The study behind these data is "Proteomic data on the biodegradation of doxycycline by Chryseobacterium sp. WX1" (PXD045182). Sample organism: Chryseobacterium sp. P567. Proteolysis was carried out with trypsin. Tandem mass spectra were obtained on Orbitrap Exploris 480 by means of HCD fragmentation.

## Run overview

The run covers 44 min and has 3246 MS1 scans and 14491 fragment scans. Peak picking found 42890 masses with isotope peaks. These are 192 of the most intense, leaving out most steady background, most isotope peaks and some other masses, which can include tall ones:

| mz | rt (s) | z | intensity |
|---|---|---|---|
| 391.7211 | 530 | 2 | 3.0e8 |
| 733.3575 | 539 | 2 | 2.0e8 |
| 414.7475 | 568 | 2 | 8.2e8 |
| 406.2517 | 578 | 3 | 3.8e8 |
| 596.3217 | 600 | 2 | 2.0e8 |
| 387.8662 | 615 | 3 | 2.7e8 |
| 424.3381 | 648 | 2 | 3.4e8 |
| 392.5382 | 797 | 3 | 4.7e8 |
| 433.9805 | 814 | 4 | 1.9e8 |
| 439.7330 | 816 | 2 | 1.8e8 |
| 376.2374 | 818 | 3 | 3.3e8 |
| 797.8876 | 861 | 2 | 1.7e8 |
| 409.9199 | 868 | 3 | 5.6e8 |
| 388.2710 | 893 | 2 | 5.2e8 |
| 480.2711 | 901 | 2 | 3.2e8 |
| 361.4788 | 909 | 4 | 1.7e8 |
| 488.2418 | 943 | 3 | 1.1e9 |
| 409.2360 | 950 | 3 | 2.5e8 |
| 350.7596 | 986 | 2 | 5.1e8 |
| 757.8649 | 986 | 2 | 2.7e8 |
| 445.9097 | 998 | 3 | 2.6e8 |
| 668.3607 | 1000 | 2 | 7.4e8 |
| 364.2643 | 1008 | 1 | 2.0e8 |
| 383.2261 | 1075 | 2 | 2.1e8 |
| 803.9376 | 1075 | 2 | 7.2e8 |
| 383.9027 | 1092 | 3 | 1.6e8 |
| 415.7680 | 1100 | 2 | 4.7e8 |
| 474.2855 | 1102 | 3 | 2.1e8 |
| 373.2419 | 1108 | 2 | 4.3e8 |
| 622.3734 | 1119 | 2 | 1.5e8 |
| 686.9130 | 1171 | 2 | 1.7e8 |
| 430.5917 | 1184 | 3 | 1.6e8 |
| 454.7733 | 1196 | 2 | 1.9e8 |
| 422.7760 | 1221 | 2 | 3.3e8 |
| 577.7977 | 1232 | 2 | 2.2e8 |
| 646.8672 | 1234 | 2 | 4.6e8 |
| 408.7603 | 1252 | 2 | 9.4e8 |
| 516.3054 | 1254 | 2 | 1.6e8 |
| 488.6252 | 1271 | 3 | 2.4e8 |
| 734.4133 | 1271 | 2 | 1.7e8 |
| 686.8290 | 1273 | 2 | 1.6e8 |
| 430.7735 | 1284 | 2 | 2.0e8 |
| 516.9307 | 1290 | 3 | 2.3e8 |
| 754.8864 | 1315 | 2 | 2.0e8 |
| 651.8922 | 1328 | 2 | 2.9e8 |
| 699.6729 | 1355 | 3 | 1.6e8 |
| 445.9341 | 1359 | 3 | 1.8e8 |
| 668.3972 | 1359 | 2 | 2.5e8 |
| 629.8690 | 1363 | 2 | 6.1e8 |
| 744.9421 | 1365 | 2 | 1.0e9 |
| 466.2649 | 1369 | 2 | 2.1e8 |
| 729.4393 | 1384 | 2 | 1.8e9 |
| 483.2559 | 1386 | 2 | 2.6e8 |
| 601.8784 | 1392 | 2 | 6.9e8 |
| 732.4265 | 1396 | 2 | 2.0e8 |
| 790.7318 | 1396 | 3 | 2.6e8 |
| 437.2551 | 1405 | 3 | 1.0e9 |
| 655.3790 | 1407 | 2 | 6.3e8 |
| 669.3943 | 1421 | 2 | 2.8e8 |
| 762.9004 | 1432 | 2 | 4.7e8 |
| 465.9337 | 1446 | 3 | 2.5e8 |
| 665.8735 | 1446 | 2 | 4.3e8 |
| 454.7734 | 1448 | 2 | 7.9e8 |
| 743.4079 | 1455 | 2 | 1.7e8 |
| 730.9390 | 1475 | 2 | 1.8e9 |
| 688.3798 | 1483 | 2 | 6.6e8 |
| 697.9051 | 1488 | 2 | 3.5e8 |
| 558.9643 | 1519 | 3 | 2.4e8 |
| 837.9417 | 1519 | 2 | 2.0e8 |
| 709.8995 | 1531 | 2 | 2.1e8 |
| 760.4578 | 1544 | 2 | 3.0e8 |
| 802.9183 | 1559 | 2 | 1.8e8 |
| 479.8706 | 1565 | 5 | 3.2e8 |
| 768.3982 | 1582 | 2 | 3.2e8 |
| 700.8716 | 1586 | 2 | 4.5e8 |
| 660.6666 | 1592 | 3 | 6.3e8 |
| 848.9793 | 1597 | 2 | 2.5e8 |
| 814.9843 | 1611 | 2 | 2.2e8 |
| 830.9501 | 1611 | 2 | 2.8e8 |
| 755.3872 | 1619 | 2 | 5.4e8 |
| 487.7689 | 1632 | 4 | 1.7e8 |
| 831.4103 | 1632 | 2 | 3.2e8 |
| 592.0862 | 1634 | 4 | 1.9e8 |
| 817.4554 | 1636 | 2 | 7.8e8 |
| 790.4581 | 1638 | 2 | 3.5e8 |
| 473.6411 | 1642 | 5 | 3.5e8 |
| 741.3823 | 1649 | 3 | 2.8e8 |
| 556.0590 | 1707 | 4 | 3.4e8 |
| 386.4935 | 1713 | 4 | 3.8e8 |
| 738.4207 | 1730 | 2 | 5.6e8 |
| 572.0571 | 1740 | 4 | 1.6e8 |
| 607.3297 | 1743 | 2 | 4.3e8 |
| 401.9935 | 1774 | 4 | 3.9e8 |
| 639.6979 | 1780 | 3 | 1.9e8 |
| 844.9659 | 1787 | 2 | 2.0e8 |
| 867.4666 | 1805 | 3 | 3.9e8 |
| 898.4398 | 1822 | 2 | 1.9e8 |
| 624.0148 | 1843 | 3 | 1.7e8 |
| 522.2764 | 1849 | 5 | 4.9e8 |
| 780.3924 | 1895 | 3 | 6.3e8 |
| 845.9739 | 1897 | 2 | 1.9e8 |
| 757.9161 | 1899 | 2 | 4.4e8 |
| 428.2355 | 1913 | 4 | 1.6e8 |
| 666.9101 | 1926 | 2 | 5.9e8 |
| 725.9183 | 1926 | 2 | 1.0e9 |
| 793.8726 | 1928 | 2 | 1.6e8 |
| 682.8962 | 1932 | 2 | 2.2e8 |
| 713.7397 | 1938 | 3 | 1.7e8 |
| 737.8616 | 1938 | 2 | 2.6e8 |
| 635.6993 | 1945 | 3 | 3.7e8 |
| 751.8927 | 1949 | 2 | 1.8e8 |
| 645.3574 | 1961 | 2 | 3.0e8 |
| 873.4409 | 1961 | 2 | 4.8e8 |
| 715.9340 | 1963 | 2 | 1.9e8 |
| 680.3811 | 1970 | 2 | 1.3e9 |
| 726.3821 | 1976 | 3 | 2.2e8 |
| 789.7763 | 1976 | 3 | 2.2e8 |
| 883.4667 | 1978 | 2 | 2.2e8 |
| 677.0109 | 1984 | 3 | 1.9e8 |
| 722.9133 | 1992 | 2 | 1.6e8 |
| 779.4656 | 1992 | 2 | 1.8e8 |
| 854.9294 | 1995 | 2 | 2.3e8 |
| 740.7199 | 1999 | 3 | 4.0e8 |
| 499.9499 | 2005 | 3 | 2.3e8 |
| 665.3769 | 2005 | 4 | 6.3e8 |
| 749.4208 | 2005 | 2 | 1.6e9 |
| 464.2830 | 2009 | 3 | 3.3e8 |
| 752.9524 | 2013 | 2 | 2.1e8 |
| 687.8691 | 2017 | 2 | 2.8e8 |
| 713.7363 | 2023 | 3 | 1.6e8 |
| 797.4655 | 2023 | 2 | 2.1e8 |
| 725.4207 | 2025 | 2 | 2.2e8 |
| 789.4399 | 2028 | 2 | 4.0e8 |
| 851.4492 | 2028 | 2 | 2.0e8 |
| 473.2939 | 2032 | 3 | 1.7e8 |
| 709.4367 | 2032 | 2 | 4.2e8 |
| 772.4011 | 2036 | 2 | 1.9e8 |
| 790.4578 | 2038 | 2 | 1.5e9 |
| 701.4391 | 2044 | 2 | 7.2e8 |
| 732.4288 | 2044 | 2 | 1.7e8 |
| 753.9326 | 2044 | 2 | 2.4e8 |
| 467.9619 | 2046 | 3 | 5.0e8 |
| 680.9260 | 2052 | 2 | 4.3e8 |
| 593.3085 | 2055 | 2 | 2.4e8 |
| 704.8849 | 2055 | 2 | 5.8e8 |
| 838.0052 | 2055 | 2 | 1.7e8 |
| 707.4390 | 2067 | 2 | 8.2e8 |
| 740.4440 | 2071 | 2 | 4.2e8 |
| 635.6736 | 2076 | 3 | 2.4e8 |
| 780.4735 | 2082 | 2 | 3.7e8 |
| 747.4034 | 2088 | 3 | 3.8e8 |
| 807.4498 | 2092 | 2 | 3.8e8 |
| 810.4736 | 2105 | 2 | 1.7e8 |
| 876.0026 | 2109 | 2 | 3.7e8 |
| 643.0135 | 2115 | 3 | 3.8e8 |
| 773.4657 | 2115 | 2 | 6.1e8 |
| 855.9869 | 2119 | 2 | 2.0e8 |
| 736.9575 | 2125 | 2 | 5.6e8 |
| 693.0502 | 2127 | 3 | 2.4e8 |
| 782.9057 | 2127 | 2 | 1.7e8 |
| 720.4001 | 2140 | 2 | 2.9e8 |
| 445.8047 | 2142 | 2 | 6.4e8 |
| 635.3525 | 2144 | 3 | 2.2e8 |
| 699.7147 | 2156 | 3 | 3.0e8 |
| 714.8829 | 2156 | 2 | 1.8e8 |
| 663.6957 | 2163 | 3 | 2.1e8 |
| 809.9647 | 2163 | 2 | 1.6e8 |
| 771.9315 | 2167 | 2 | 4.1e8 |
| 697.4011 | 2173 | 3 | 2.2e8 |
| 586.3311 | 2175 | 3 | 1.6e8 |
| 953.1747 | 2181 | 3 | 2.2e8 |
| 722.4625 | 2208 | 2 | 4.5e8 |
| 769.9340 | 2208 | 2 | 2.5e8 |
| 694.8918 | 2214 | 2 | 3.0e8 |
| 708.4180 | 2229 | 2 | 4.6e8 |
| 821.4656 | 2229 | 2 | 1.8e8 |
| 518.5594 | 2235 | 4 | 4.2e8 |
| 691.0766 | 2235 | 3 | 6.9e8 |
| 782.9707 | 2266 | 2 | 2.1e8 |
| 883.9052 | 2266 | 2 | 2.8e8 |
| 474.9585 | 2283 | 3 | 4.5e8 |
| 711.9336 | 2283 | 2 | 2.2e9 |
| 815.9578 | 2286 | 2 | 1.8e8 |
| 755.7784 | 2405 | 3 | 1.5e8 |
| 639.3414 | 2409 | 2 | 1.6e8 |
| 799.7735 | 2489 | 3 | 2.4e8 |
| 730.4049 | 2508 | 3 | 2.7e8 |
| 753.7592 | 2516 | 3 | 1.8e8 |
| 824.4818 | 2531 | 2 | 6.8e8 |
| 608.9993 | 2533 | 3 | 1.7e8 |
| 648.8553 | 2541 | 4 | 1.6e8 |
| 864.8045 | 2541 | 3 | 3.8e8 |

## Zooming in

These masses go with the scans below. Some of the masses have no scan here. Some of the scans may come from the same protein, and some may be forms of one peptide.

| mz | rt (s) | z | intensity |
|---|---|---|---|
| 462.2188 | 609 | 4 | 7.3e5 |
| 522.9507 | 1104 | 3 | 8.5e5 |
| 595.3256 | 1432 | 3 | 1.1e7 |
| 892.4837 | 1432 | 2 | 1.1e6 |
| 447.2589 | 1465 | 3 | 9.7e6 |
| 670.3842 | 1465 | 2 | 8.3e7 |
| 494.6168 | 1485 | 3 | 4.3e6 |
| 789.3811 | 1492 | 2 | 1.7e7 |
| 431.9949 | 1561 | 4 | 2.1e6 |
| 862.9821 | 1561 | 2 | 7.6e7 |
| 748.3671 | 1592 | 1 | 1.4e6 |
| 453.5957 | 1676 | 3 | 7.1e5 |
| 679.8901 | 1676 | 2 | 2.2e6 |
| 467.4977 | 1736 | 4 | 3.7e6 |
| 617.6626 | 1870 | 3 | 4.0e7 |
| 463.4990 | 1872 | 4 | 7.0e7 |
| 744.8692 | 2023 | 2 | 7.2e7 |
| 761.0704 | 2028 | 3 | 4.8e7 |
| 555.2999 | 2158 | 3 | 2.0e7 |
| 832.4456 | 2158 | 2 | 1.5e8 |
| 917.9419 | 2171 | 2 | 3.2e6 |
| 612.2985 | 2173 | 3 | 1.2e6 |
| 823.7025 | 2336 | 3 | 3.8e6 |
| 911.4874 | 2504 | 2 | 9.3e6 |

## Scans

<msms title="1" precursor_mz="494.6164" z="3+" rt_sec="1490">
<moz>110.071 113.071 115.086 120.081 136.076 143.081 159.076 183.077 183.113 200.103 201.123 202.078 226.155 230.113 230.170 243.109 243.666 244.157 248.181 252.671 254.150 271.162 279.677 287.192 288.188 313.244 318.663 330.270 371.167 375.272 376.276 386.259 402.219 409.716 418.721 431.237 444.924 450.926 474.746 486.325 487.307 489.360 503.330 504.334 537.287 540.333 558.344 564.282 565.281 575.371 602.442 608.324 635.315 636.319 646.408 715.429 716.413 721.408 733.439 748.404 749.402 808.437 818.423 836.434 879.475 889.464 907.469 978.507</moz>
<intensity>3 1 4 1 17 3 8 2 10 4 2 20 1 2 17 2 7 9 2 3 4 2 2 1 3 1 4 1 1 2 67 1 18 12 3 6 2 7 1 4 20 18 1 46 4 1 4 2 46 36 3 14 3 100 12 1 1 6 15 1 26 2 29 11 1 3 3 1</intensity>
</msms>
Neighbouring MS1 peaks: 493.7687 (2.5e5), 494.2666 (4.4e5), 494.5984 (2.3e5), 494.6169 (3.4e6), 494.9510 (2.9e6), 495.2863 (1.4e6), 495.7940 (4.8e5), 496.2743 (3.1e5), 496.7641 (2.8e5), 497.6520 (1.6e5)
Fragment ions: no ion series assigned
Call: no reliable match

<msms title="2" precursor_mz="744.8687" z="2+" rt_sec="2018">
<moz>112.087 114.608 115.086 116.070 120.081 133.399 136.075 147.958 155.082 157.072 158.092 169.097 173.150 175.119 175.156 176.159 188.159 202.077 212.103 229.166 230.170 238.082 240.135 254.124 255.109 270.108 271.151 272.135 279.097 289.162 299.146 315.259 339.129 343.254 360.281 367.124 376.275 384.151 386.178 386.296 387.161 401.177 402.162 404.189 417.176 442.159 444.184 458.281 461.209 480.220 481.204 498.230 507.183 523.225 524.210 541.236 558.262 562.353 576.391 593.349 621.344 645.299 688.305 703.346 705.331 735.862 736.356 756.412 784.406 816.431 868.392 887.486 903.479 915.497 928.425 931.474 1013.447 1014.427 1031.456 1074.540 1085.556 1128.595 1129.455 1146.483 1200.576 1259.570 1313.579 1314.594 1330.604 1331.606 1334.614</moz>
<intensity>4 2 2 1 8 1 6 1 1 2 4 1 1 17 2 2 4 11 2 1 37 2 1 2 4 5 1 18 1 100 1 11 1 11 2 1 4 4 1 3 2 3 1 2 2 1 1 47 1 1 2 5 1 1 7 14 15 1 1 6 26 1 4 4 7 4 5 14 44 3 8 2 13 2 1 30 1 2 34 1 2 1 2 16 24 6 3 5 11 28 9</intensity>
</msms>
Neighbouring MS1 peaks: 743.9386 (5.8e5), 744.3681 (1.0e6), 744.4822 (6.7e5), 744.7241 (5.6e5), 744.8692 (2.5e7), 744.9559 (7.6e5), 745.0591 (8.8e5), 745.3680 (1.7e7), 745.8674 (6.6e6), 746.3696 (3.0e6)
Fragment ions:
* 175.119 = y1
* 289.162 = y2
* 404.189 = y3
* 461.209 = y4
* 558.262 = y5
* 705.331 = y6
* 868.392 = y7
* 1031.456 = y8
* 1146.483 = y9
* 343.254 = b1
* 458.281 = b2
* 621.344 = b3
* 784.406 = b4
* 931.474 = b5
* 1085.556 = b7
* 1200.576 = b8
* 158.092 = y1-NH3
* 271.151 = y2-H2O
* 272.135 = y2-NH3
* 386.178 = y3-H2O
* 387.161 = y3-NH3
* 444.184 = y4-NH3
* 541.236 = y5-NH3
* 688.305 = y6-NH3
* 1013.447 = y8-H2O
* 1014.427 = y8-NH3
* 1129.455 = y9-NH3
* 315.259 = a1
* 593.349 = a3
* 756.412 = a4
* 903.479 = a5
* 735.862 = prec-H2O++
* 736.356 = prec-NH3++
* 155.082 = internal PG
* 270.108 = internal PGD
* 279.097 = internal DY
* 384.151 = internal PGDN
* 417.176 = internal FPGD
* 442.159 = internal DYY
* 112.087 = imm. R-NH3
* 120.081 = imm. F
* 136.075 = imm. Y
* 230.170 = tag ion
Call: (tmt)-LDYYFPGDNR
Estimated probability: 99%
From: Glycoside hydrolase family 97 protein (EU348_09380, A0A411DLZ4, Chryseobacterium indologenes)

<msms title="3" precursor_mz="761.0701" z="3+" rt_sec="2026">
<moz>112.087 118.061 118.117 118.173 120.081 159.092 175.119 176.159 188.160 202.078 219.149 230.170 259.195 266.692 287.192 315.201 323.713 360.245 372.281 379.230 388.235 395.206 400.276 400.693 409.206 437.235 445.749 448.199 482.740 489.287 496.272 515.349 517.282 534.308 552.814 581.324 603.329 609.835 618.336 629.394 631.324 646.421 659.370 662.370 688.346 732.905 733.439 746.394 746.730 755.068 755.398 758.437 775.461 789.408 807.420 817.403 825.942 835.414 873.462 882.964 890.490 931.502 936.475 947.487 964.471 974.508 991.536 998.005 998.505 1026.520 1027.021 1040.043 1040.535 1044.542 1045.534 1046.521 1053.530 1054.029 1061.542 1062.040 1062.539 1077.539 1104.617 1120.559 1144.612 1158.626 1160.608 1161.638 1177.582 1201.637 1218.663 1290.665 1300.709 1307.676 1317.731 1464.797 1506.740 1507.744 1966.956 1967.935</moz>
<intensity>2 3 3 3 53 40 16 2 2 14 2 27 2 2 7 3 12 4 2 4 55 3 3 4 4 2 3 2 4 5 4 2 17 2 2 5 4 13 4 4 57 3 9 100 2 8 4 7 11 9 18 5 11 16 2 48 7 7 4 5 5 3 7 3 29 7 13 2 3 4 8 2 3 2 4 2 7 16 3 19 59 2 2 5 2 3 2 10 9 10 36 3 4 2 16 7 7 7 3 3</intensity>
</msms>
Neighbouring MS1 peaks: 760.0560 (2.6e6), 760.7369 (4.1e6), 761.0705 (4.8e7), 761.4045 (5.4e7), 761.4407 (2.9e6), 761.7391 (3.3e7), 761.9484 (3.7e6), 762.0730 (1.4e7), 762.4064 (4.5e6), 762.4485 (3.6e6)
Fragment ions:
* 175.119 = y1
* 266.692 = y2++
* 646.421 = y3
* 323.713 = y3++
* 775.461 = y4
* 890.490 = y5
* 445.749 = y5++
* 991.536 = y6
* 496.272 = y6++
* 1104.617 = y7
* 552.814 = y7++
* 1161.638 = y8
* 581.324 = y8++
* 1218.663 = y9
* 609.835 = y9++
* 1317.731 = y10
* 659.370 = y10++
* 1464.797 = y11
* 732.905 = y11++
* 825.942 = y12++
* 882.964 = y13++
* 947.487 = y14++
* 998.005 = y15++
* 287.192 = b1
* 388.235 = b2
* 517.282 = b3
* 631.324 = b4
* 817.403 = b5
* 964.471 = b6
* 1120.559 = b8
* 1177.582 = b9
* 1290.665 = b10
* 1506.740 = b12
* 515.349 = y2-NH3
* 629.394 = y3-NH3
* 315.201 = y3-NH3++
* 758.437 = y4-NH3
* 379.230 = y4-H2O++
* 873.462 = y5-NH3
* 437.235 = y5-NH3++
* 974.508 = y6-NH3
* 1144.612 = y8-NH3
* 1201.637 = y9-NH3
* 1300.709 = y10-NH3
* 1045.534 = b7-H2O
* 1046.521 = b7-NH3
* 259.195 = a1
* 360.245 = a2
* 489.287 = a3
* 603.329 = a4
* 789.408 = a5
* 936.475 = a6
* 755.068 = prec-H2O+++
* 755.398 = prec-NH3+++
* 448.199 = internal NWF
* 112.087 = imm. R-NH3
* 120.081 = imm. F
* 159.092 = imm. W
* 230.170 = tag ion
* 998.505 = y15++ iso1
* 1507.744 = b12 iso1
Call: (tmt)-GTENWFVGGITDENK(tmt)R
Estimated probability: 99%
From: Glycoside hydrolase family 97 protein (EU348_09380, A0A411DLZ4, Chryseobacterium indologenes)

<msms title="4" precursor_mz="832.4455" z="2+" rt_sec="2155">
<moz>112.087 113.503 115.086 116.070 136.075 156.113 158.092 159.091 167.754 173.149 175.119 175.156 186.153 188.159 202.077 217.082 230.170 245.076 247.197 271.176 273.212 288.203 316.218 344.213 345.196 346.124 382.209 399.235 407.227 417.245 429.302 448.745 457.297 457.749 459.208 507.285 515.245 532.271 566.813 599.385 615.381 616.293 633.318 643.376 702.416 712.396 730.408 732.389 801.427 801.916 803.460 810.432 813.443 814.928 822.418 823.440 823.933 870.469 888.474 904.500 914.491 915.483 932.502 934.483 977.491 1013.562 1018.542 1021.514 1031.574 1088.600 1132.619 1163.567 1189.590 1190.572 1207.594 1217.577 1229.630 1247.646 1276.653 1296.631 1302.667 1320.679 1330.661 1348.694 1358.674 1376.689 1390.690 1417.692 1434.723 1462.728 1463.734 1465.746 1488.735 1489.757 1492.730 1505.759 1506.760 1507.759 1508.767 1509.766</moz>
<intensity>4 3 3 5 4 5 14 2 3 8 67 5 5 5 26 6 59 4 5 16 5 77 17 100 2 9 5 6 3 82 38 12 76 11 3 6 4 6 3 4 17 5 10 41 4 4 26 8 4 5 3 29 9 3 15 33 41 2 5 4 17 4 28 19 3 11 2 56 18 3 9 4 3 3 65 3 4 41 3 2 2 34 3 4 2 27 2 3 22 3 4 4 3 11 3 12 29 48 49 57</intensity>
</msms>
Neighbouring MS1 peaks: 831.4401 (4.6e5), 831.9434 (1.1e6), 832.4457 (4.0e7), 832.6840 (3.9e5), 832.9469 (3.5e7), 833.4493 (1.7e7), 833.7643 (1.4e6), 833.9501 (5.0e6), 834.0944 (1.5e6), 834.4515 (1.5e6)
Fragment ions:
* 175.119 = y1
* 288.203 = y2
* 417.245 = y3
* 532.271 = y4
* 633.318 = y5
* 732.389 = y6
* 934.483 = y8
* 1021.514 = y9
* 1207.594 = y10
* 1320.679 = y11
* 344.213 = b1
* 457.297 = b2
* 643.376 = b3
* 730.408 = b4
* 932.502 = b6
* 1031.574 = b7
* 1132.619 = b8
* 1247.646 = b9
* 1376.689 = b10
* 158.092 = y1-NH3
* 271.176 = y2-NH3
* 399.235 = y3-H2O
* 515.245 = y4-NH3
* 616.293 = y5-NH3
* 1189.590 = y10-H2O
* 1190.572 = y10-NH3
* 1302.667 = y11-H2O
* 712.396 = b4-H2O
* 813.443 = b5-H2O
* 914.491 = b6-H2O
* 915.483 = b6-NH3
* 1013.562 = b7-H2O
* 1229.630 = b9-H2O
* 1358.674 = b10-H2O
* 316.218 = a1
* 429.302 = a2
* 615.381 = a3
* 702.416 = a4
* 1348.694 = a10
* 823.440 = prec-H2O++
* 823.933 = prec-NH3++
* 217.082 = internal TD
* 245.076 = internal DE
* 346.124 = internal TDE
* 459.208 = internal TDEL
* 112.087 = imm. R-NH3
* 159.091 = imm. W
* 230.170 = tag ion
Call: (tmt)-NLWSTTVTDELR
Estimated probability: 99%
From: Alkaline phosphatase family protein (EG352_09845, A0A5R9PKB0, Chryseobacterium indologenes)

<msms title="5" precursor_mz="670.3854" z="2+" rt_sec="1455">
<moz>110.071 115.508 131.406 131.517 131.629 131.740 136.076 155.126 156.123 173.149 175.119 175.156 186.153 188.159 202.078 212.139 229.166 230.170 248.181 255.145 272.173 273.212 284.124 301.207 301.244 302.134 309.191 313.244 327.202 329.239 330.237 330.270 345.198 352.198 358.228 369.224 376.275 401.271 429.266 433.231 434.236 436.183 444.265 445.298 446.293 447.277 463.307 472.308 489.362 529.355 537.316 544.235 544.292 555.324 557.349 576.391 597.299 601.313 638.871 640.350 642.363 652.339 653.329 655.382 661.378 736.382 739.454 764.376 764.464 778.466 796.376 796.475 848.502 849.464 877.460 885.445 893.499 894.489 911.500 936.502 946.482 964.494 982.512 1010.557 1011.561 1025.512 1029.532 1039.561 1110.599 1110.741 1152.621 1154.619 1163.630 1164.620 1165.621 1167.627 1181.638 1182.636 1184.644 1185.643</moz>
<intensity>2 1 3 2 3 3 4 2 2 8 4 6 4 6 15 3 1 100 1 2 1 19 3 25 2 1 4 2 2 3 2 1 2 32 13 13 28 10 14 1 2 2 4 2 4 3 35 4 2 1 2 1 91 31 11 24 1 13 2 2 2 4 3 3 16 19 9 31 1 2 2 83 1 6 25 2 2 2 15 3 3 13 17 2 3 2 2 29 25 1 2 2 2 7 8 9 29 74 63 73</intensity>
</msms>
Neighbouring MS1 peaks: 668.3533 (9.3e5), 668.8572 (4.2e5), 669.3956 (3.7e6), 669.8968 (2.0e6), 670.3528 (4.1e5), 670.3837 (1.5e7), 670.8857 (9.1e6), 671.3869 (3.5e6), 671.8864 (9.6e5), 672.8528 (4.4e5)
Fragment ions:
* 376.275 = y1
* 463.307 = y2
* 576.391 = y3
* 739.454 = y4
* 796.475 = y5
* 911.500 = y6
* 1039.561 = y8
* 301.207 = b1
* 358.228 = b2
* 429.266 = b3
* 544.292 = b4
* 601.313 = b5
* 764.376 = b6
* 877.460 = b7
* 964.494 = b8
* 445.298 = y2-H2O
* 778.466 = y5-H2O
* 893.499 = y6-H2O
* 946.482 = b8-H2O
* 273.212 = a1
* 330.237 = a2
* 401.271 = a3
* 736.382 = a6
* 849.464 = a7
* 936.502 = a8
* 661.378 = prec-H2O++
* 136.076 = imm. Y
* 230.170 = tag ion
Call: (tmt)-AGADGYLSK(tmt)
Estimated probability: 99%
From: Response regulator transcription factor (EU348_07440, A0A411DTZ8, Chryseobacterium indologenes)

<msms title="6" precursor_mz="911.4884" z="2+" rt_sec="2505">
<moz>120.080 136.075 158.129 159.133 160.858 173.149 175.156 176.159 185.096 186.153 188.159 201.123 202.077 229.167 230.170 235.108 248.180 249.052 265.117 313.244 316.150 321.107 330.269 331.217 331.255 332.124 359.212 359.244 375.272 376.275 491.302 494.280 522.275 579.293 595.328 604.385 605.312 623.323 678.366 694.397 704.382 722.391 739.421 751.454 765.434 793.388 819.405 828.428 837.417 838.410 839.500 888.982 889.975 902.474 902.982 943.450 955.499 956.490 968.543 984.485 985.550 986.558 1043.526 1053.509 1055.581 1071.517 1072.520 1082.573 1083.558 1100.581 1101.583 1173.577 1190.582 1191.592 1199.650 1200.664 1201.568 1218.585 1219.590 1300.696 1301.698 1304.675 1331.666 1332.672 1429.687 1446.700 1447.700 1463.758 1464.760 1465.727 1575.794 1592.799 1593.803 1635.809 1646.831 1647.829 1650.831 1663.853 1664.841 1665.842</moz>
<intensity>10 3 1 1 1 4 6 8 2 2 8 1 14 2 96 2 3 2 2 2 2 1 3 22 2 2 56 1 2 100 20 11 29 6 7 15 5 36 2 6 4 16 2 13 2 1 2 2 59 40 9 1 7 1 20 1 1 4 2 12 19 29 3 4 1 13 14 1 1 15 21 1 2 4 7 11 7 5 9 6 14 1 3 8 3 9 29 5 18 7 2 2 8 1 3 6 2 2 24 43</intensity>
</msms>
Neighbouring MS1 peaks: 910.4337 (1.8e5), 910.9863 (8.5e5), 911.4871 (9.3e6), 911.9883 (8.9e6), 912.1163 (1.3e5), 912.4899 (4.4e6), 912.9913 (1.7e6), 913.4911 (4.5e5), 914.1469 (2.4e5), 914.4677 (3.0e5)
Fragment ions:
* 376.275 = y1
* 491.302 = y2
* 604.385 = y3
* 751.454 = y4
* 985.550 = y6
* 1100.581 = y7
* 1199.650 = y8
* 1300.696 = y9
* 1463.758 = y10
* 359.212 = b1
* 522.275 = b2
* 623.323 = b3
* 722.391 = b4
* 837.417 = b5
* 984.485 = b6
* 1071.517 = b7
* 1218.585 = b8
* 1331.666 = b9
* 1446.700 = b10
* 359.244 = y1-NH3
* 1082.573 = y7-H2O
* 1083.558 = y7-NH3
* 605.312 = b3-H2O
* 704.382 = b4-H2O
* 819.405 = b5-H2O
* 1053.509 = b7-H2O
* 331.217 = a1
* 494.280 = a2
* 595.328 = a3
* 694.397 = a4
* 956.490 = a6
* 1043.526 = a7
* 902.474 = prec-H2O++
* 201.123 = internal TV
* 235.108 = internal FS
* 265.117 = internal YT
* 316.150 = internal TVD
* 120.080 = imm. F
* 136.075 = imm. Y
* 230.170 = tag ion
* 1072.520 = b7 iso1
* 1101.583 = y7 iso1
Call: (tmt)-EYTVDFSFLDK(tmt)
Estimated probability: 99%
From: Glycoside hydrolase family 97 protein (EU348_09380, A0A411DLZ4, Chryseobacterium indologenes)

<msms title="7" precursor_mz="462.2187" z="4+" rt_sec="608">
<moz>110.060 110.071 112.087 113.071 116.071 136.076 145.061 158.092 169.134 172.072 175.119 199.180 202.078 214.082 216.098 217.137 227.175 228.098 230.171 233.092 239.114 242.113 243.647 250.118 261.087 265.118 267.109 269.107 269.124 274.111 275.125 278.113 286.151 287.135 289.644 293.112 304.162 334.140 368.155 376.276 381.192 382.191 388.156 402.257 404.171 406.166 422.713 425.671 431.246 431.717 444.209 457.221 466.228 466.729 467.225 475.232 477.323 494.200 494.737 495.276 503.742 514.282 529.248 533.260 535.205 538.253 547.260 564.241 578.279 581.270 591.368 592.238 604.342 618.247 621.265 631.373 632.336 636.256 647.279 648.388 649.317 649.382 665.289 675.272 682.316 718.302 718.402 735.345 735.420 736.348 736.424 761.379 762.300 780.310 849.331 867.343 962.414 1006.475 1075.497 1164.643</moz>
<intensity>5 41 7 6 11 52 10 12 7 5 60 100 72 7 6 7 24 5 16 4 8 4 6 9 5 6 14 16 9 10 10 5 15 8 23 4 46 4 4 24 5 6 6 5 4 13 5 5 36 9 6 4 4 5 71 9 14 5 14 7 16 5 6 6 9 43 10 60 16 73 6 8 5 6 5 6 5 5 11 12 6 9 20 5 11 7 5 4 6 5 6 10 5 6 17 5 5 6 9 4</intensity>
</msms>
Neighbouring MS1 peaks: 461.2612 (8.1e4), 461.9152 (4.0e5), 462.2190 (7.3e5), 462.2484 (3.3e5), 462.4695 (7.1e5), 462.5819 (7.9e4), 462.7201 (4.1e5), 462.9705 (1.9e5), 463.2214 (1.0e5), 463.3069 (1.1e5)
Fragment ions:
* 175.119 = y1
* 304.162 = y2
* 467.225 = y3
* 581.270 = y4
* 682.316 = y5
* 227.175 = b2
* 495.276 = b4
* 632.336 = b5
* 761.379 = b6
* 381.192 = b6++
* 431.717 = b7++
* 475.232 = b8++
* 1006.475 = b9
* 503.742 = b9++
* 547.260 = b10++
* 158.092 = y1-NH3
* 286.151 = y2-H2O
* 287.135 = y2-NH3
* 564.241 = y4-NH3
* 665.289 = y5-NH3
* 735.345 = y6-H2O
* 422.713 = b7-H2O++
* 466.228 = b8-H2O++
* 494.737 = b9-H2O++
* 1075.497 = b10-H2O
* 538.253 = b10-H2O++
* 199.180 = a2
* 604.342 = a5
* 145.061 = internal SG
* 216.098 = internal TN
* 239.114 = internal HE-CO
* 250.118 = internal NY-CO
* 265.118 = internal YE-CO
* 267.109 = internal HE
* 269.107 = internal MH
* 275.125 = internal HH
* 278.113 = internal NY
* 293.112 = internal YE
* 368.155 = internal HET
* 382.191 = internal IMH
* 404.171 = internal HHE
* 406.166 = internal MHH
* 535.205 = internal MHHE
* 110.071 = imm. H
* 112.087 = imm. R-NH3
* 136.076 = imm. Y
* 466.729 = b8-H2O++ iso1
Call: LIMHHETSGSATNYER
Estimated probability: 99%
From: Glycoside hydrolase family 97 protein (EU348_09380, A0A411DLZ4, Chryseobacterium indologenes)

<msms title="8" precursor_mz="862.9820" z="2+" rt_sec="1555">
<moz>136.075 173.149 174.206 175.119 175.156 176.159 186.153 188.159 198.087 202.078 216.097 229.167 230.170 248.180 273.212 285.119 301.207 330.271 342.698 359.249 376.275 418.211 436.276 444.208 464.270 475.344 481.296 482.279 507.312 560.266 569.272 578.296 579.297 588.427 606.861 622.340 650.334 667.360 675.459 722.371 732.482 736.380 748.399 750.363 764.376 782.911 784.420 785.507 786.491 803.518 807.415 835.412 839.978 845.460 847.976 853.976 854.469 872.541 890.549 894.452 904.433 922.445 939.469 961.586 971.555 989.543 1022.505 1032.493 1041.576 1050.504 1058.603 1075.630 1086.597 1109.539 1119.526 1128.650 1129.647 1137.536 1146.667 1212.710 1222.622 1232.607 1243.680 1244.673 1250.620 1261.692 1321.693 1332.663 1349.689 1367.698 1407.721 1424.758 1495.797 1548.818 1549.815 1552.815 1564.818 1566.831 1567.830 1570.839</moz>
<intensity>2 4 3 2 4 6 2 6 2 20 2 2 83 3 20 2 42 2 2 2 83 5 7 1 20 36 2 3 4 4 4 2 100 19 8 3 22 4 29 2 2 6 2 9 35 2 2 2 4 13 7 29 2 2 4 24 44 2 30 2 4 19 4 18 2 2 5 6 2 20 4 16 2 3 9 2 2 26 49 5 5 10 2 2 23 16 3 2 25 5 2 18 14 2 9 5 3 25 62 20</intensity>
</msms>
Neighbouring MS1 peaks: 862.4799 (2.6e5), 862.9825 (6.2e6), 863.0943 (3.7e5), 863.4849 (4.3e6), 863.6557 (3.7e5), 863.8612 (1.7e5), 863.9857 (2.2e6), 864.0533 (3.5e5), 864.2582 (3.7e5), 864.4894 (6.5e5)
Fragment ions:
* 376.275 = y1
* 475.344 = y2
* 588.427 = y3
* 675.459 = y4
* 803.518 = y5
* 890.549 = y6
* 961.586 = y7
* 481.296 = y7++
* 1075.630 = y8
* 1146.667 = y9
* 1261.692 = y10
* 1424.758 = y11
* 301.207 = b1
* 464.270 = b2
* 579.297 = b3
* 650.334 = b4
* 764.376 = b5
* 835.412 = b6
* 922.445 = b7
* 1050.504 = b8
* 1137.536 = b9
* 1250.620 = b10
* 1349.689 = b11
* 359.249 = y1-NH3
* 785.507 = y5-H2O
* 786.491 = y5-NH3
* 872.541 = y6-H2O
* 1058.603 = y8-NH3
* 1128.650 = y9-H2O
* 1129.647 = y9-NH3
* 1243.680 = y10-H2O
* 1244.673 = y10-NH3
* 622.340 = y10-H2O++
* 1407.721 = y11-NH3
* 904.433 = b7-H2O
* 1032.493 = b8-H2O
* 1119.526 = b9-H2O
* 1232.607 = b10-H2O
* 1332.663 = b11-NH3
* 273.212 = a1
* 436.276 = a2
* 736.380 = a5
* 807.415 = a6
* 894.452 = a7
* 1022.505 = a8
* 1109.539 = a9
* 1222.622 = a10
* 1321.693 = a11
* 853.976 = prec-H2O++
* 854.469 = prec-NH3++
* 198.087 = internal SQ-H2O
* 216.097 = internal SQ
* 136.075 = imm. Y
* 230.170 = tag ion
Call: (tmt)-AYDANASQSLVK(tmt)
Estimated probability: 99%
From: Glycoside hydrolase family 97 protein (EU348_09380, A0A411DLZ4, Chryseobacterium indologenes)

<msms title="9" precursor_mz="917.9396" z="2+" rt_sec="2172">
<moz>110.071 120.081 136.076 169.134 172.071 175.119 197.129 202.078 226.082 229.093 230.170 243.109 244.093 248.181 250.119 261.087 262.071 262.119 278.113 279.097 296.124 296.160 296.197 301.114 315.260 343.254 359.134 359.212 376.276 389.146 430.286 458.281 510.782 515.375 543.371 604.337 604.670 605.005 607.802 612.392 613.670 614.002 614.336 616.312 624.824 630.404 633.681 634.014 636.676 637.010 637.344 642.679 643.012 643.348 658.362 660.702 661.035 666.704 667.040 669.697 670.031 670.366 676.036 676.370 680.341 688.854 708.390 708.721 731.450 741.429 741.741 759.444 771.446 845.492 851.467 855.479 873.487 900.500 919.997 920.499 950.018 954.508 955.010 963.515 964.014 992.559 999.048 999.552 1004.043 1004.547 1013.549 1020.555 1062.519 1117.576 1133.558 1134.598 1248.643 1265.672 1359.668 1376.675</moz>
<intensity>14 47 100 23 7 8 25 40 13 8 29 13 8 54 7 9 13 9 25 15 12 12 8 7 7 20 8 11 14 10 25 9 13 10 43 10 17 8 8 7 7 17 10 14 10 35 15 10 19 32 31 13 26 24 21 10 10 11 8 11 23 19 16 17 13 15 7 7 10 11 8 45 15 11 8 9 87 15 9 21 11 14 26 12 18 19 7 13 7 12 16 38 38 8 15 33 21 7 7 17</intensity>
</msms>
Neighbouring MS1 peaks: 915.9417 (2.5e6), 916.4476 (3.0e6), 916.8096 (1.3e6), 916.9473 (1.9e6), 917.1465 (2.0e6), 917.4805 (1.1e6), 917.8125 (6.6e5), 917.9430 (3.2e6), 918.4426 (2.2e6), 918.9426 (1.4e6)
Fragment ions:
* 296.124 = y2
* 343.254 = b1
* 430.286 = b2
* 543.371 = b3
* 630.404 = b4
* 759.444 = b5
* 873.487 = b6
* 1020.555 = b7
* 1134.598 = b8
* 1248.643 = b9
* 278.113 = y2-H2O
* 279.097 = y2-NH3
* 612.392 = b4-H2O
* 741.429 = b5-H2O
* 855.479 = b6-H2O
* 1117.576 = b8-NH3
* 1359.668 = b10-NH3
* 315.260 = a1
* 515.375 = a3
* 731.450 = a5
* 845.492 = a6
* 992.559 = a7
* 120.081 = imm. F
* 136.076 = imm. Y
* 230.170 = tag ion
Call: (tmt)-LSLSENFNNQYNY
Estimated probability: 99%
From: TonB-dependent receptor (EU348_08880, A0A411DLW0, Chryseobacterium indologenes)

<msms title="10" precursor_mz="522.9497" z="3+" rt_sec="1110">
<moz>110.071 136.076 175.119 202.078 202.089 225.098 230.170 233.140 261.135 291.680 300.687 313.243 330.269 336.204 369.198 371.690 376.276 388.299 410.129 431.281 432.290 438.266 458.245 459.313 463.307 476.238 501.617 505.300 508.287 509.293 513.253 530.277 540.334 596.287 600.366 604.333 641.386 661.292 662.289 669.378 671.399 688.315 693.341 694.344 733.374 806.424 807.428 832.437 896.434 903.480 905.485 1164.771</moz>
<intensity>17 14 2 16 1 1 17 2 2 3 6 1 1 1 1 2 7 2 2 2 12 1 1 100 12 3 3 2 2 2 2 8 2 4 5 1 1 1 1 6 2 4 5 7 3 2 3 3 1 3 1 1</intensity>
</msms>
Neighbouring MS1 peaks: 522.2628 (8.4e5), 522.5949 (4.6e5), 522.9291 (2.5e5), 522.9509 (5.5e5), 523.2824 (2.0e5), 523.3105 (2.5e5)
Fragment ions:
* 376.276 = y1
* 463.307 = y2
* 600.366 = y3
* 300.687 = y3++
* 671.399 = y4
* 336.204 = y4++
* 604.333 = b3
* 733.374 = b4
* 896.434 = b5
* 596.287 = b8++
* 291.680 = y3-H2O++
* 530.277 = y7-H2O++
* 540.334 = b3-CH4SO
* 669.378 = b4-CH4SO
* 832.437 = b5-CH4SO
* 903.480 = b6-CH4SO
* 501.617 = prec-CH4SO+++
* 110.071 = imm. H
* 136.076 = imm. Y
* 230.170 = tag ion
Call: (tmt)-M(ox)LNEYAHSK(tmt)
Estimated probability: 99%
From: Glycoside hydrolase family 97 protein (EU348_09380, A0A411DLZ4, Chryseobacterium indologenes)
Probable co-eluting peptide: (tmt)-NADYIVM(ox)GSHGR/3 at m/z 522.26, with y1 175.119, y3 369.198, y5 513.253, b4 693.341, b5 806.424

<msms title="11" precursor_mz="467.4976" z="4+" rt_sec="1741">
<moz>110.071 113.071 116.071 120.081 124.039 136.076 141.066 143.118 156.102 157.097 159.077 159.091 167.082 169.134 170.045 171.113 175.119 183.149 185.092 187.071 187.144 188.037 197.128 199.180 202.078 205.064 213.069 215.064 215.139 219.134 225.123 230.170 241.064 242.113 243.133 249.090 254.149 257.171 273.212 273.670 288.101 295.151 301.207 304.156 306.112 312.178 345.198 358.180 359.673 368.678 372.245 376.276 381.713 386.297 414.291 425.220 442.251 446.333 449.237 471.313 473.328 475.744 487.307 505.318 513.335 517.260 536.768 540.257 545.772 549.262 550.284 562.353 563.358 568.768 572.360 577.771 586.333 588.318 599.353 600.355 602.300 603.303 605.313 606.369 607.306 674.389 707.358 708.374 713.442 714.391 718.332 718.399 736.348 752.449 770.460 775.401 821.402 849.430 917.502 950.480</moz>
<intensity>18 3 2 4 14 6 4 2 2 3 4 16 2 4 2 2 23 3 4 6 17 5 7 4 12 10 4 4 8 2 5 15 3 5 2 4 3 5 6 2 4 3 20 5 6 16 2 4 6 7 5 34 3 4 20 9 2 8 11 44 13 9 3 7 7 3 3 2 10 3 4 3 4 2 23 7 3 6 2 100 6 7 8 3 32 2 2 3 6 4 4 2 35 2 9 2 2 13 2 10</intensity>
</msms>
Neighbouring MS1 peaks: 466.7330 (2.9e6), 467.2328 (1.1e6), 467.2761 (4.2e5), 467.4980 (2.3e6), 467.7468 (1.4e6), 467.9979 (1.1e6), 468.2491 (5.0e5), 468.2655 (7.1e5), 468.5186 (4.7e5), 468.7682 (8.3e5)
Fragment ions:
* 175.119 = y1
* 312.178 = y2
* 449.237 = y3
* 225.123 = y3++
* 550.284 = y4
* 607.306 = y5
* 304.156 = y5++
* 736.348 = y6
* 368.678 = y6++
* 849.430 = y7
* 425.220 = y7++
* 950.480 = y8
* 475.744 = y8++
* 549.262 = y9++
* 577.771 = y10++
* 301.207 = b1
* 414.291 = b2
* 471.313 = b3
* 600.355 = b4
* 713.442 = b5
* 770.460 = b6
* 917.502 = b7
* 295.151 = y2-NH3
* 718.332 = y6-H2O
* 359.673 = y6-H2O++
* 517.260 = y9-CH4SO++
* 540.257 = y9-H2O++
* 545.772 = y10-CH4SO++
* 568.768 = y10-H2O++
* 752.449 = b6-H2O
* 273.212 = a1
* 386.297 = a2
* 572.360 = a4
* 141.066 = internal GT-H2O
* 143.118 = internal LG-CO
* 159.077 = internal GT
* 171.113 = internal LG
* 187.071 = internal GE
* 187.144 = internal TL-CO
* 197.128 = internal TL-H2O
* 205.064 = internal GM(ox)
* 215.139 = internal TL
* 243.133 = internal EL
* 249.090 = internal M(ox)T
* 288.101 = internal GM(ox)T-H2O
* 306.112 = internal GM(ox)T
* 110.071 = imm. H
* 230.170 = tag ion
Call: (tmt)-ALGELGM(ox)TLEGTHHR
Estimated probability: 99%
From: Exonuclease domain-containing protein (EU348_14600, A0A411DPT4, Chryseobacterium indologenes)

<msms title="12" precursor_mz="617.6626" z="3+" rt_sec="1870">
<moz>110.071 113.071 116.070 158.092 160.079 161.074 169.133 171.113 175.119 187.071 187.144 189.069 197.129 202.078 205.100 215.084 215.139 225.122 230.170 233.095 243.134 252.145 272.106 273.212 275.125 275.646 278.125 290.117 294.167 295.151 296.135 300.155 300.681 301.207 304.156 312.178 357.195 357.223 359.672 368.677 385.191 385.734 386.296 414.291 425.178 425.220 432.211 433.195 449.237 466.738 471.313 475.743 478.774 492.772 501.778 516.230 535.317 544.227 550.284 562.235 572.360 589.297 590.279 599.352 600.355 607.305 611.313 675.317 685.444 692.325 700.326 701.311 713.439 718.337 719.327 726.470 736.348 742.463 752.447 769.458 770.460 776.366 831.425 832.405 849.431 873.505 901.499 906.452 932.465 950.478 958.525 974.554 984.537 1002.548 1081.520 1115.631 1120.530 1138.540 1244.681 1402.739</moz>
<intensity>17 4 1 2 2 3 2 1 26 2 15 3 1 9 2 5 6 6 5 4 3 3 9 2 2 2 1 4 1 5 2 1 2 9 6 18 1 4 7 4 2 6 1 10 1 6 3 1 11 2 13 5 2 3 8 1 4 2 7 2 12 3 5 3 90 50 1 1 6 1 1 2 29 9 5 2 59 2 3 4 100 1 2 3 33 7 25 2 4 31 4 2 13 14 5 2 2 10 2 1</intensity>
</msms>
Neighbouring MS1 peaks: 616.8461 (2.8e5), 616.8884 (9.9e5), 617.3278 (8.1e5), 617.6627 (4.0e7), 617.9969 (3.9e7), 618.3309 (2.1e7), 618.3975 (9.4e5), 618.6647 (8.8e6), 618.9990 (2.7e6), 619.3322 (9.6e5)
Against scan 11, the neutral mass is about 16.00 Da lighter. Recurring here: scan 11's y5, y5++, y6, y6++, y7, y7++, y8 and y8++. Shifted by that mass: scan 11's b7 to 901.499.
Fragment ions:
* 175.119 = y1
* 312.178 = y2
* 449.237 = y3
* 225.122 = y3++
* 550.284 = y4
* 275.646 = y4++
* 607.305 = y5
* 304.156 = y5++
* 736.348 = y6
* 368.677 = y6++
* 849.431 = y7
* 425.220 = y7++
* 950.478 = y8
* 475.743 = y8++
* 1081.520 = y9
* 1138.540 = y10
* 301.207 = b1
* 414.291 = b2
* 471.313 = b3
* 600.355 = b4
* 713.439 = b5
* 770.460 = b6
* 901.499 = b7
* 1002.548 = b8
* 1115.631 = b9
* 1244.681 = b10
* 1402.739 = b12
* 158.092 = y1-NH3
* 294.167 = y2-H2O
* 295.151 = y2-NH3
* 432.211 = y3-NH3
* 589.297 = y5-H2O
* 590.279 = y5-NH3
* 718.337 = y6-H2O
* 719.327 = y6-NH3
* 359.672 = y6-H2O++
* 831.425 = y7-H2O
* 832.405 = y7-NH3
* 932.465 = y8-H2O
* 466.738 = y8-H2O++
* 1120.530 = y10-H2O
* 752.447 = b6-H2O
* 984.537 = b8-H2O
* 273.212 = a1
* 386.296 = a2
* 572.360 = a4
* 685.444 = a5
* 742.463 = a6
* 873.505 = a7
* 974.554 = a8
* 161.074 = internal GM-CO
* 171.113 = internal LG
* 187.071 = internal GE
* 187.144 = internal TL-CO
* 189.069 = internal GM
* 197.129 = internal TL-H2O
* 205.100 = internal MT-CO
* 215.084 = internal MT-H2O
* 215.139 = internal TL
* 233.095 = internal MT
* 243.134 = internal EL
* 272.106 = internal GMT-H2O
* 275.125 = internal HH
* 278.125 = internal GTH-H2O
* 290.117 = internal GMT
* 296.135 = internal GTH
* 300.155 = internal LGE
* 425.178 = internal EGTH
* 433.195 = internal GTHH
* 110.071 = imm. H
* 230.170 = tag ion
Call: (tmt)-ALGELGMTLEGTHHR
Estimated probability: 99%
From: Exonuclease domain-containing protein (EU348_14600, A0A411DPT4, Chryseobacterium indologenes)

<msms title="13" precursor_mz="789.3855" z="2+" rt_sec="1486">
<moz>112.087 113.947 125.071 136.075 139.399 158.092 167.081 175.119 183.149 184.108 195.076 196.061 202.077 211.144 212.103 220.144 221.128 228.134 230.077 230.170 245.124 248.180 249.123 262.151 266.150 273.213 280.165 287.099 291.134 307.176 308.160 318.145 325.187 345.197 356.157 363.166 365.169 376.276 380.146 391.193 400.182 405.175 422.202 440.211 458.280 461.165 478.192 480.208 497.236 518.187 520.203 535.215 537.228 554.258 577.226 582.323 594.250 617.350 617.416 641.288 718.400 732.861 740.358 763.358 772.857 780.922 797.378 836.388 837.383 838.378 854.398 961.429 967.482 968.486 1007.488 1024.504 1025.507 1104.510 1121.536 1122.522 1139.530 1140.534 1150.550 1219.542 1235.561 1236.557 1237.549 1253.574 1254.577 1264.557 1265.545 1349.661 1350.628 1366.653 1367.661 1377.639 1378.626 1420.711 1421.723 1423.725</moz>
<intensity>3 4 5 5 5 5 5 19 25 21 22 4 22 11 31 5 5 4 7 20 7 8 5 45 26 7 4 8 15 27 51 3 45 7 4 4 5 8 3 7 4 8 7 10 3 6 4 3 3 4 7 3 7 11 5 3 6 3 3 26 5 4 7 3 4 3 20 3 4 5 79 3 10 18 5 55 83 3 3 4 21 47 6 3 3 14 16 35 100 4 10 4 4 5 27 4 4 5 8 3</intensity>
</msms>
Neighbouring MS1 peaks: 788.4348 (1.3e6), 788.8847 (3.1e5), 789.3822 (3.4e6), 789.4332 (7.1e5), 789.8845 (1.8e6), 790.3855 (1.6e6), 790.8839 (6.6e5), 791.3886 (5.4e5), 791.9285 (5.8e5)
Fragment ions:
* 175.119 = y1
* 262.151 = y2
* 391.193 = y3
* 641.288 = y5
* 740.358 = y6
* 797.378 = y7
* 854.398 = y8
* 967.482 = y9
* 1139.530 = y11
* 1253.574 = y12
* 1366.653 = y13
* 212.103 = b2
* 325.187 = b3
* 554.258 = b5
* 1024.504 = b11
* 158.092 = y1-NH3
* 245.124 = y2-NH3
* 836.388 = y8-H2O
* 1235.561 = y12-H2O
* 1236.557 = y12-NH3
* 195.076 = b2-NH3
* 307.176 = b3-H2O
* 308.160 = b3-NH3
* 422.202 = b4-NH3
* 537.228 = b5-NH3
* 594.250 = b6-NH3
* 184.108 = a2
* 183.149 = internal PL-CO
* 211.144 = internal PL
* 228.134 = internal LN
* 230.077 = internal ND
* 287.099 = internal NDG
* 380.146 = internal SYE
* 400.182 = internal LNDG
* 440.211 = internal PLND
* 497.236 = internal PLNDG
* 112.087 = imm. R-NH3
* 136.075 = imm. Y
Call: NPLNDGLGGVSYESR
Estimated probability: 90%
From: TonB-dependent receptor (EU348_08880, A0A411DLW0, Chryseobacterium indologenes)

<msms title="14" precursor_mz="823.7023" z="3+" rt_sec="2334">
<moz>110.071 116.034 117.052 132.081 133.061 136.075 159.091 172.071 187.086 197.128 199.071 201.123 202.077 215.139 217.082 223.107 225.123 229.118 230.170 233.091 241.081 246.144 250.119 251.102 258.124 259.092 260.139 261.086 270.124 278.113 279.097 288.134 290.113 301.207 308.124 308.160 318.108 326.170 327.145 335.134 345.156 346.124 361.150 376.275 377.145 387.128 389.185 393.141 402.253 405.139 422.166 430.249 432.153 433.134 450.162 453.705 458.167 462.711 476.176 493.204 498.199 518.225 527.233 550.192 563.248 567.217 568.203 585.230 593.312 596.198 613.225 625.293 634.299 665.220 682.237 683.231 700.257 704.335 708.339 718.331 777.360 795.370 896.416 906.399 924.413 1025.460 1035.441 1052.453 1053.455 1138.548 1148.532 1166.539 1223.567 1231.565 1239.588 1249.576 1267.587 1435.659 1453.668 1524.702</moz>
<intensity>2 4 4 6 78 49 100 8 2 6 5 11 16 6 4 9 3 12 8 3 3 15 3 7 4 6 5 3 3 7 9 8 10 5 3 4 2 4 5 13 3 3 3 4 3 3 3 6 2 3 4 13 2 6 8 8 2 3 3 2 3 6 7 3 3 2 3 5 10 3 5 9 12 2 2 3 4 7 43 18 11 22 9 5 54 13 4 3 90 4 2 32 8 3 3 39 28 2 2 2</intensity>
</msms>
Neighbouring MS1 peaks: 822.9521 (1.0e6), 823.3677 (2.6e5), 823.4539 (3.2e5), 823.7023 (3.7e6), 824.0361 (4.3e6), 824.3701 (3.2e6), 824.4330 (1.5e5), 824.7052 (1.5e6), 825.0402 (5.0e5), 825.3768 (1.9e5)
Fragment ions:
* 133.061 = y1
* 246.144 = y2
* 301.207 = b1
* 430.249 = b2
* 593.312 = b3
* 708.339 = b4
* 795.370 = b5
* 924.413 = b6
* 1053.455 = b7
* 1166.539 = b8
* 1267.587 = b9
* 1453.668 = b10
* 1524.702 = b11
* 116.034 = y1-NH3
* 229.118 = y2-NH3
* 777.360 = b5-H2O
* 906.399 = b6-H2O
* 1035.441 = b7-H2O
* 1148.532 = b8-H2O
* 1249.576 = b9-H2O
* 1435.659 = b10-H2O
* 402.253 = a2
* 896.416 = a6
* 1025.460 = a7
* 1138.548 = a8
* 1239.588 = a9
* 172.071 = internal GN
* 197.128 = internal LT-H2O
* 199.071 = internal SE-H2O
* 215.139 = internal LT
* 217.082 = internal SE
* 223.107 = internal SY-CO
* 233.091 = internal SY-H2O
* 241.081 = internal EE-H2O
* 250.119 = internal NY-CO
* 251.102 = internal SY
* 258.124 = internal WA
* 259.092 = internal EE
* 260.139 = internal TW-CO
* 270.124 = internal TW-H2O
* 278.113 = internal NY
* 279.097 = internal YD
* 288.134 = internal TW
* 290.113 = internal SYG-H2O
* 308.124 = internal SYG
* 327.145 = internal WAS-H2O
* 335.134 = internal YGN
* 345.156 = internal WAS
* 346.124 = internal SEE
* 393.141 = internal NYD
* 422.166 = internal SYGN
* 450.162 = internal GNYD
* 498.199 = internal YGNY
* 136.075 = imm. Y
* 159.091 = imm. W
* 230.170 = tag ion
Call: (tmt)-AEYDSEELTWASYGNYDLN
Estimated probability: 99%
From: Exonuclease domain-containing protein (EU348_14600, A0A411DPT4, Chryseobacterium indologenes)

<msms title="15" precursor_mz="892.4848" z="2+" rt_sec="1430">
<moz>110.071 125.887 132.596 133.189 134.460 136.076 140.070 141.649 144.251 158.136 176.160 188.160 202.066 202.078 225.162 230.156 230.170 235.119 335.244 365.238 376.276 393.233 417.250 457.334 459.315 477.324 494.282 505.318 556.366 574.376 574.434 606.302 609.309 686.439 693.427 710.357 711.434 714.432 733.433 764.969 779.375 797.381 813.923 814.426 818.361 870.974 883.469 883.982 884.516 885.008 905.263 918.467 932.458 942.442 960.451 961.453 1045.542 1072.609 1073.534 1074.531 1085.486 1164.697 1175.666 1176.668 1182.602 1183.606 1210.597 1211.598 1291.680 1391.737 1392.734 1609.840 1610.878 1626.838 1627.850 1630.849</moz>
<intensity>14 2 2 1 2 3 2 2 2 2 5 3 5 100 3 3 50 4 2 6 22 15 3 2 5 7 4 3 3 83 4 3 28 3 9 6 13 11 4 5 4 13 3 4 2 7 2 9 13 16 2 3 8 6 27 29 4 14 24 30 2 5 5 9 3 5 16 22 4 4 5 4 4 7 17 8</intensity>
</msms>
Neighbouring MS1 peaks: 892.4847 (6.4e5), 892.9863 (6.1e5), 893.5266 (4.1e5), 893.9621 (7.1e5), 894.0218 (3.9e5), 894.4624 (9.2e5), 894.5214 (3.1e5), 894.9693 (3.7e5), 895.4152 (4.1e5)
Fragment ions:
* 376.276 = y1
* 477.324 = y2
* 574.376 = y3
* 711.434 = y4
* 1175.666 = y8
* 1391.737 = y10
* 393.233 = b1
* 494.282 = b2
* 609.309 = b3
* 710.357 = b4
* 797.381 = b5
* 960.451 = b6
* 1073.534 = b7
* 1210.597 = b8
* 459.315 = y2-H2O
* 556.366 = y3-H2O
* 693.427 = y4-H2O
* 779.375 = b5-H2O
* 942.442 = b6-H2O
* 365.238 = a1
* 932.458 = a6
* 1045.542 = a7
* 1182.602 = a8
* 235.119 = internal HP
* 110.071 = imm. H
* 136.076 = imm. Y
* 230.170 = tag ion
* 961.453 = b6 iso1
* 1074.531 = b7 iso1
* 1211.598 = b8 iso1
* 1392.734 = y10 iso1
Call: (tmt)-YTDTSYIHPTK(tmt)
Estimated probability: 99%
From: Glycoside hydrolase family 97 protein (EU348_09380, A0A411DLZ4, Chryseobacterium indologenes)

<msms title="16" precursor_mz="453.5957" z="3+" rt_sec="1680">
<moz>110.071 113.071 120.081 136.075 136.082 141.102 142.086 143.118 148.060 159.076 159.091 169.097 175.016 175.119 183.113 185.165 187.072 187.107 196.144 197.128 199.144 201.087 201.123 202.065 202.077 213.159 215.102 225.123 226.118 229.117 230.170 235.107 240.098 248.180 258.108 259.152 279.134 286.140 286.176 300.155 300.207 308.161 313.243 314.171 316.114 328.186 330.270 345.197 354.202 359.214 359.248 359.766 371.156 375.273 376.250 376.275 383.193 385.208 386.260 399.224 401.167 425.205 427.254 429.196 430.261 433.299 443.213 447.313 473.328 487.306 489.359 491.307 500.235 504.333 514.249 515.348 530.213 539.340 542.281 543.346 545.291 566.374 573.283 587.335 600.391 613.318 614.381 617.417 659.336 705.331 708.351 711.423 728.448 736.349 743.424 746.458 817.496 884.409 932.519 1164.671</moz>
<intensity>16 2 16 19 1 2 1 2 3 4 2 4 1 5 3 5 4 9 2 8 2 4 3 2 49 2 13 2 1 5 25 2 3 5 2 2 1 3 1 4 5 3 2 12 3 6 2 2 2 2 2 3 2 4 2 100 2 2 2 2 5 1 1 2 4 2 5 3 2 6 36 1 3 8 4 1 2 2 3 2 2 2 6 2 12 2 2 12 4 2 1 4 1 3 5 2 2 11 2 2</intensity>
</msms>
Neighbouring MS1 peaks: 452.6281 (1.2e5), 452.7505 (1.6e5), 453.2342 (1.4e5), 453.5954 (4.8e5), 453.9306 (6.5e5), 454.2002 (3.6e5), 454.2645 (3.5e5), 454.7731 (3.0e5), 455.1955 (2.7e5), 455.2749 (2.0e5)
Fragment ions:
* 376.275 = y1
* 489.359 = y2
* 617.417 = y3
* 746.458 = y4
* 817.496 = y5
* 932.519 = y6
* 215.102 = b2
* 314.171 = b3
* 427.254 = b4
* 542.281 = b5
* 613.318 = b6
* 359.248 = y1-NH3
* 600.391 = y3-NH3
* 728.448 = y4-H2O
* 187.107 = a2
* 286.176 = a3
* 300.155 = internal IDA
* 316.114 = internal DAE
* 328.186 = internal DVI
* 399.224 = internal VIDA
* 429.196 = internal IDAE
* 443.213 = internal DVID
* 230.170 = tag ion
Call: VDVIDAEQIK(tmt)
Estimated probability: 99%
From: TonB-dependent receptor (EU348_08880, A0A411DLW0, Chryseobacterium indologenes)

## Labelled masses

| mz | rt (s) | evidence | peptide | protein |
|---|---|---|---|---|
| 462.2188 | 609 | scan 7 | LIMHHETSGSATNYER | Glycoside hydrolase family 97 protein (A0A411DLZ4) |
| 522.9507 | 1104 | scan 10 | (tmt)-M(ox)LNEYAHSK(tmt) | Glycoside hydrolase family 97 protein (A0A411DLZ4) |
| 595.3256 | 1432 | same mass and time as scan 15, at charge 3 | (tmt)-YTDTSYIHPTK(tmt) | Glycoside hydrolase family 97 protein (A0A411DLZ4) |
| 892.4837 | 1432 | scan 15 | (tmt)-YTDTSYIHPTK(tmt) | Glycoside hydrolase family 97 protein (A0A411DLZ4) |
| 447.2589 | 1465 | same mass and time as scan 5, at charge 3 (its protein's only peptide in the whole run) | (tmt)-AGADGYLSK(tmt) | Response regulator transcription factor (A0A411DTZ8) (rests on one peptide) |
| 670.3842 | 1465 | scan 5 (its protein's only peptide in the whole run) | (tmt)-AGADGYLSK(tmt) | Response regulator transcription factor (A0A411DTZ8) (rests on one peptide) |
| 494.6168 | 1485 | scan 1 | unlabelled | - |
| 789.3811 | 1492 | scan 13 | NPLNDGLGGVSYESR | TonB-dependent receptor (A0A411DLW0) |
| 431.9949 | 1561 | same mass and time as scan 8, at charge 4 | (tmt)-AYDANASQSLVK(tmt) | Glycoside hydrolase family 97 protein (A0A411DLZ4) |
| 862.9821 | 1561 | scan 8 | (tmt)-AYDANASQSLVK(tmt) | Glycoside hydrolase family 97 protein (A0A411DLZ4) |
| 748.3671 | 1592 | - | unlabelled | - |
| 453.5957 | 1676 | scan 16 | VDVIDAEQIK(tmt) | TonB-dependent receptor (A0A411DLW0) |
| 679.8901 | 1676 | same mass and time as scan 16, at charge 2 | VDVIDAEQIK(tmt) | TonB-dependent receptor (A0A411DLW0) |
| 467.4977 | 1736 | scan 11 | (tmt)-ALGELGM(ox)TLEGTHHR | Exonuclease domain-containing protein (A0A411DPT4) |
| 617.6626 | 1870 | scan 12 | (tmt)-ALGELGMTLEGTHHR | Exonuclease domain-containing protein (A0A411DPT4) |
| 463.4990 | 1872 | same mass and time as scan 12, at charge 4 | (tmt)-ALGELGMTLEGTHHR | Exonuclease domain-containing protein (A0A411DPT4) |
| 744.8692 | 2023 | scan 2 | (tmt)-LDYYFPGDNR | Glycoside hydrolase family 97 protein (A0A411DLZ4) |
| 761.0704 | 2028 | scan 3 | (tmt)-GTENWFVGGITDENK(tmt)R | Glycoside hydrolase family 97 protein (A0A411DLZ4) |
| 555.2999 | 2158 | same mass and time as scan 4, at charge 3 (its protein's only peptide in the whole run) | (tmt)-NLWSTTVTDELR | Alkaline phosphatase family protein (A0A5R9PKB0) (rests on one peptide) |
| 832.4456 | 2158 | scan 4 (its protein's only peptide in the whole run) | (tmt)-NLWSTTVTDELR | Alkaline phosphatase family protein (A0A5R9PKB0) (rests on one peptide) |
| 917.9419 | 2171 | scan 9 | (tmt)-LSLSENFNNQYNY | TonB-dependent receptor (A0A411DLW0) |
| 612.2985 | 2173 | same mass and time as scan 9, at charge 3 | (tmt)-LSLSENFNNQYNY | TonB-dependent receptor (A0A411DLW0) |
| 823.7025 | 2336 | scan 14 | (tmt)-AEYDSEELTWASYGNYDLN | Exonuclease domain-containing protein (A0A411DPT4) |
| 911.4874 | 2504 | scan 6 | (tmt)-EYTVDFSFLDK(tmt) | Glycoside hydrolase family 97 protein (A0A411DLZ4) |

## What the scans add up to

- Scans 2, 3, 6, 7, 8, 10 and 15: 7 peptides of Glycoside hydrolase family 97 protein (EU348_09380, A0A411DLZ4, Chryseobacterium indologenes). These scans cover residues 204-215, 308-318, 413-421, 425-440, 559-568 and 637-663 of its 718 residues.
- Scans 9, 13 and 16: 3 peptides of TonB-dependent receptor (EU348_08880, A0A411DLW0, Chryseobacterium indologenes). These scans cover residues 51-60, 279-293 and 428-440 of its 701 residues.
- Scans 11, 12 and 14: 2 peptides of Exonuclease domain-containing protein (EU348_14600, A0A411DPT4, Chryseobacterium indologenes). These scans cover residues 90-108 and 150-164 of its 183 residues.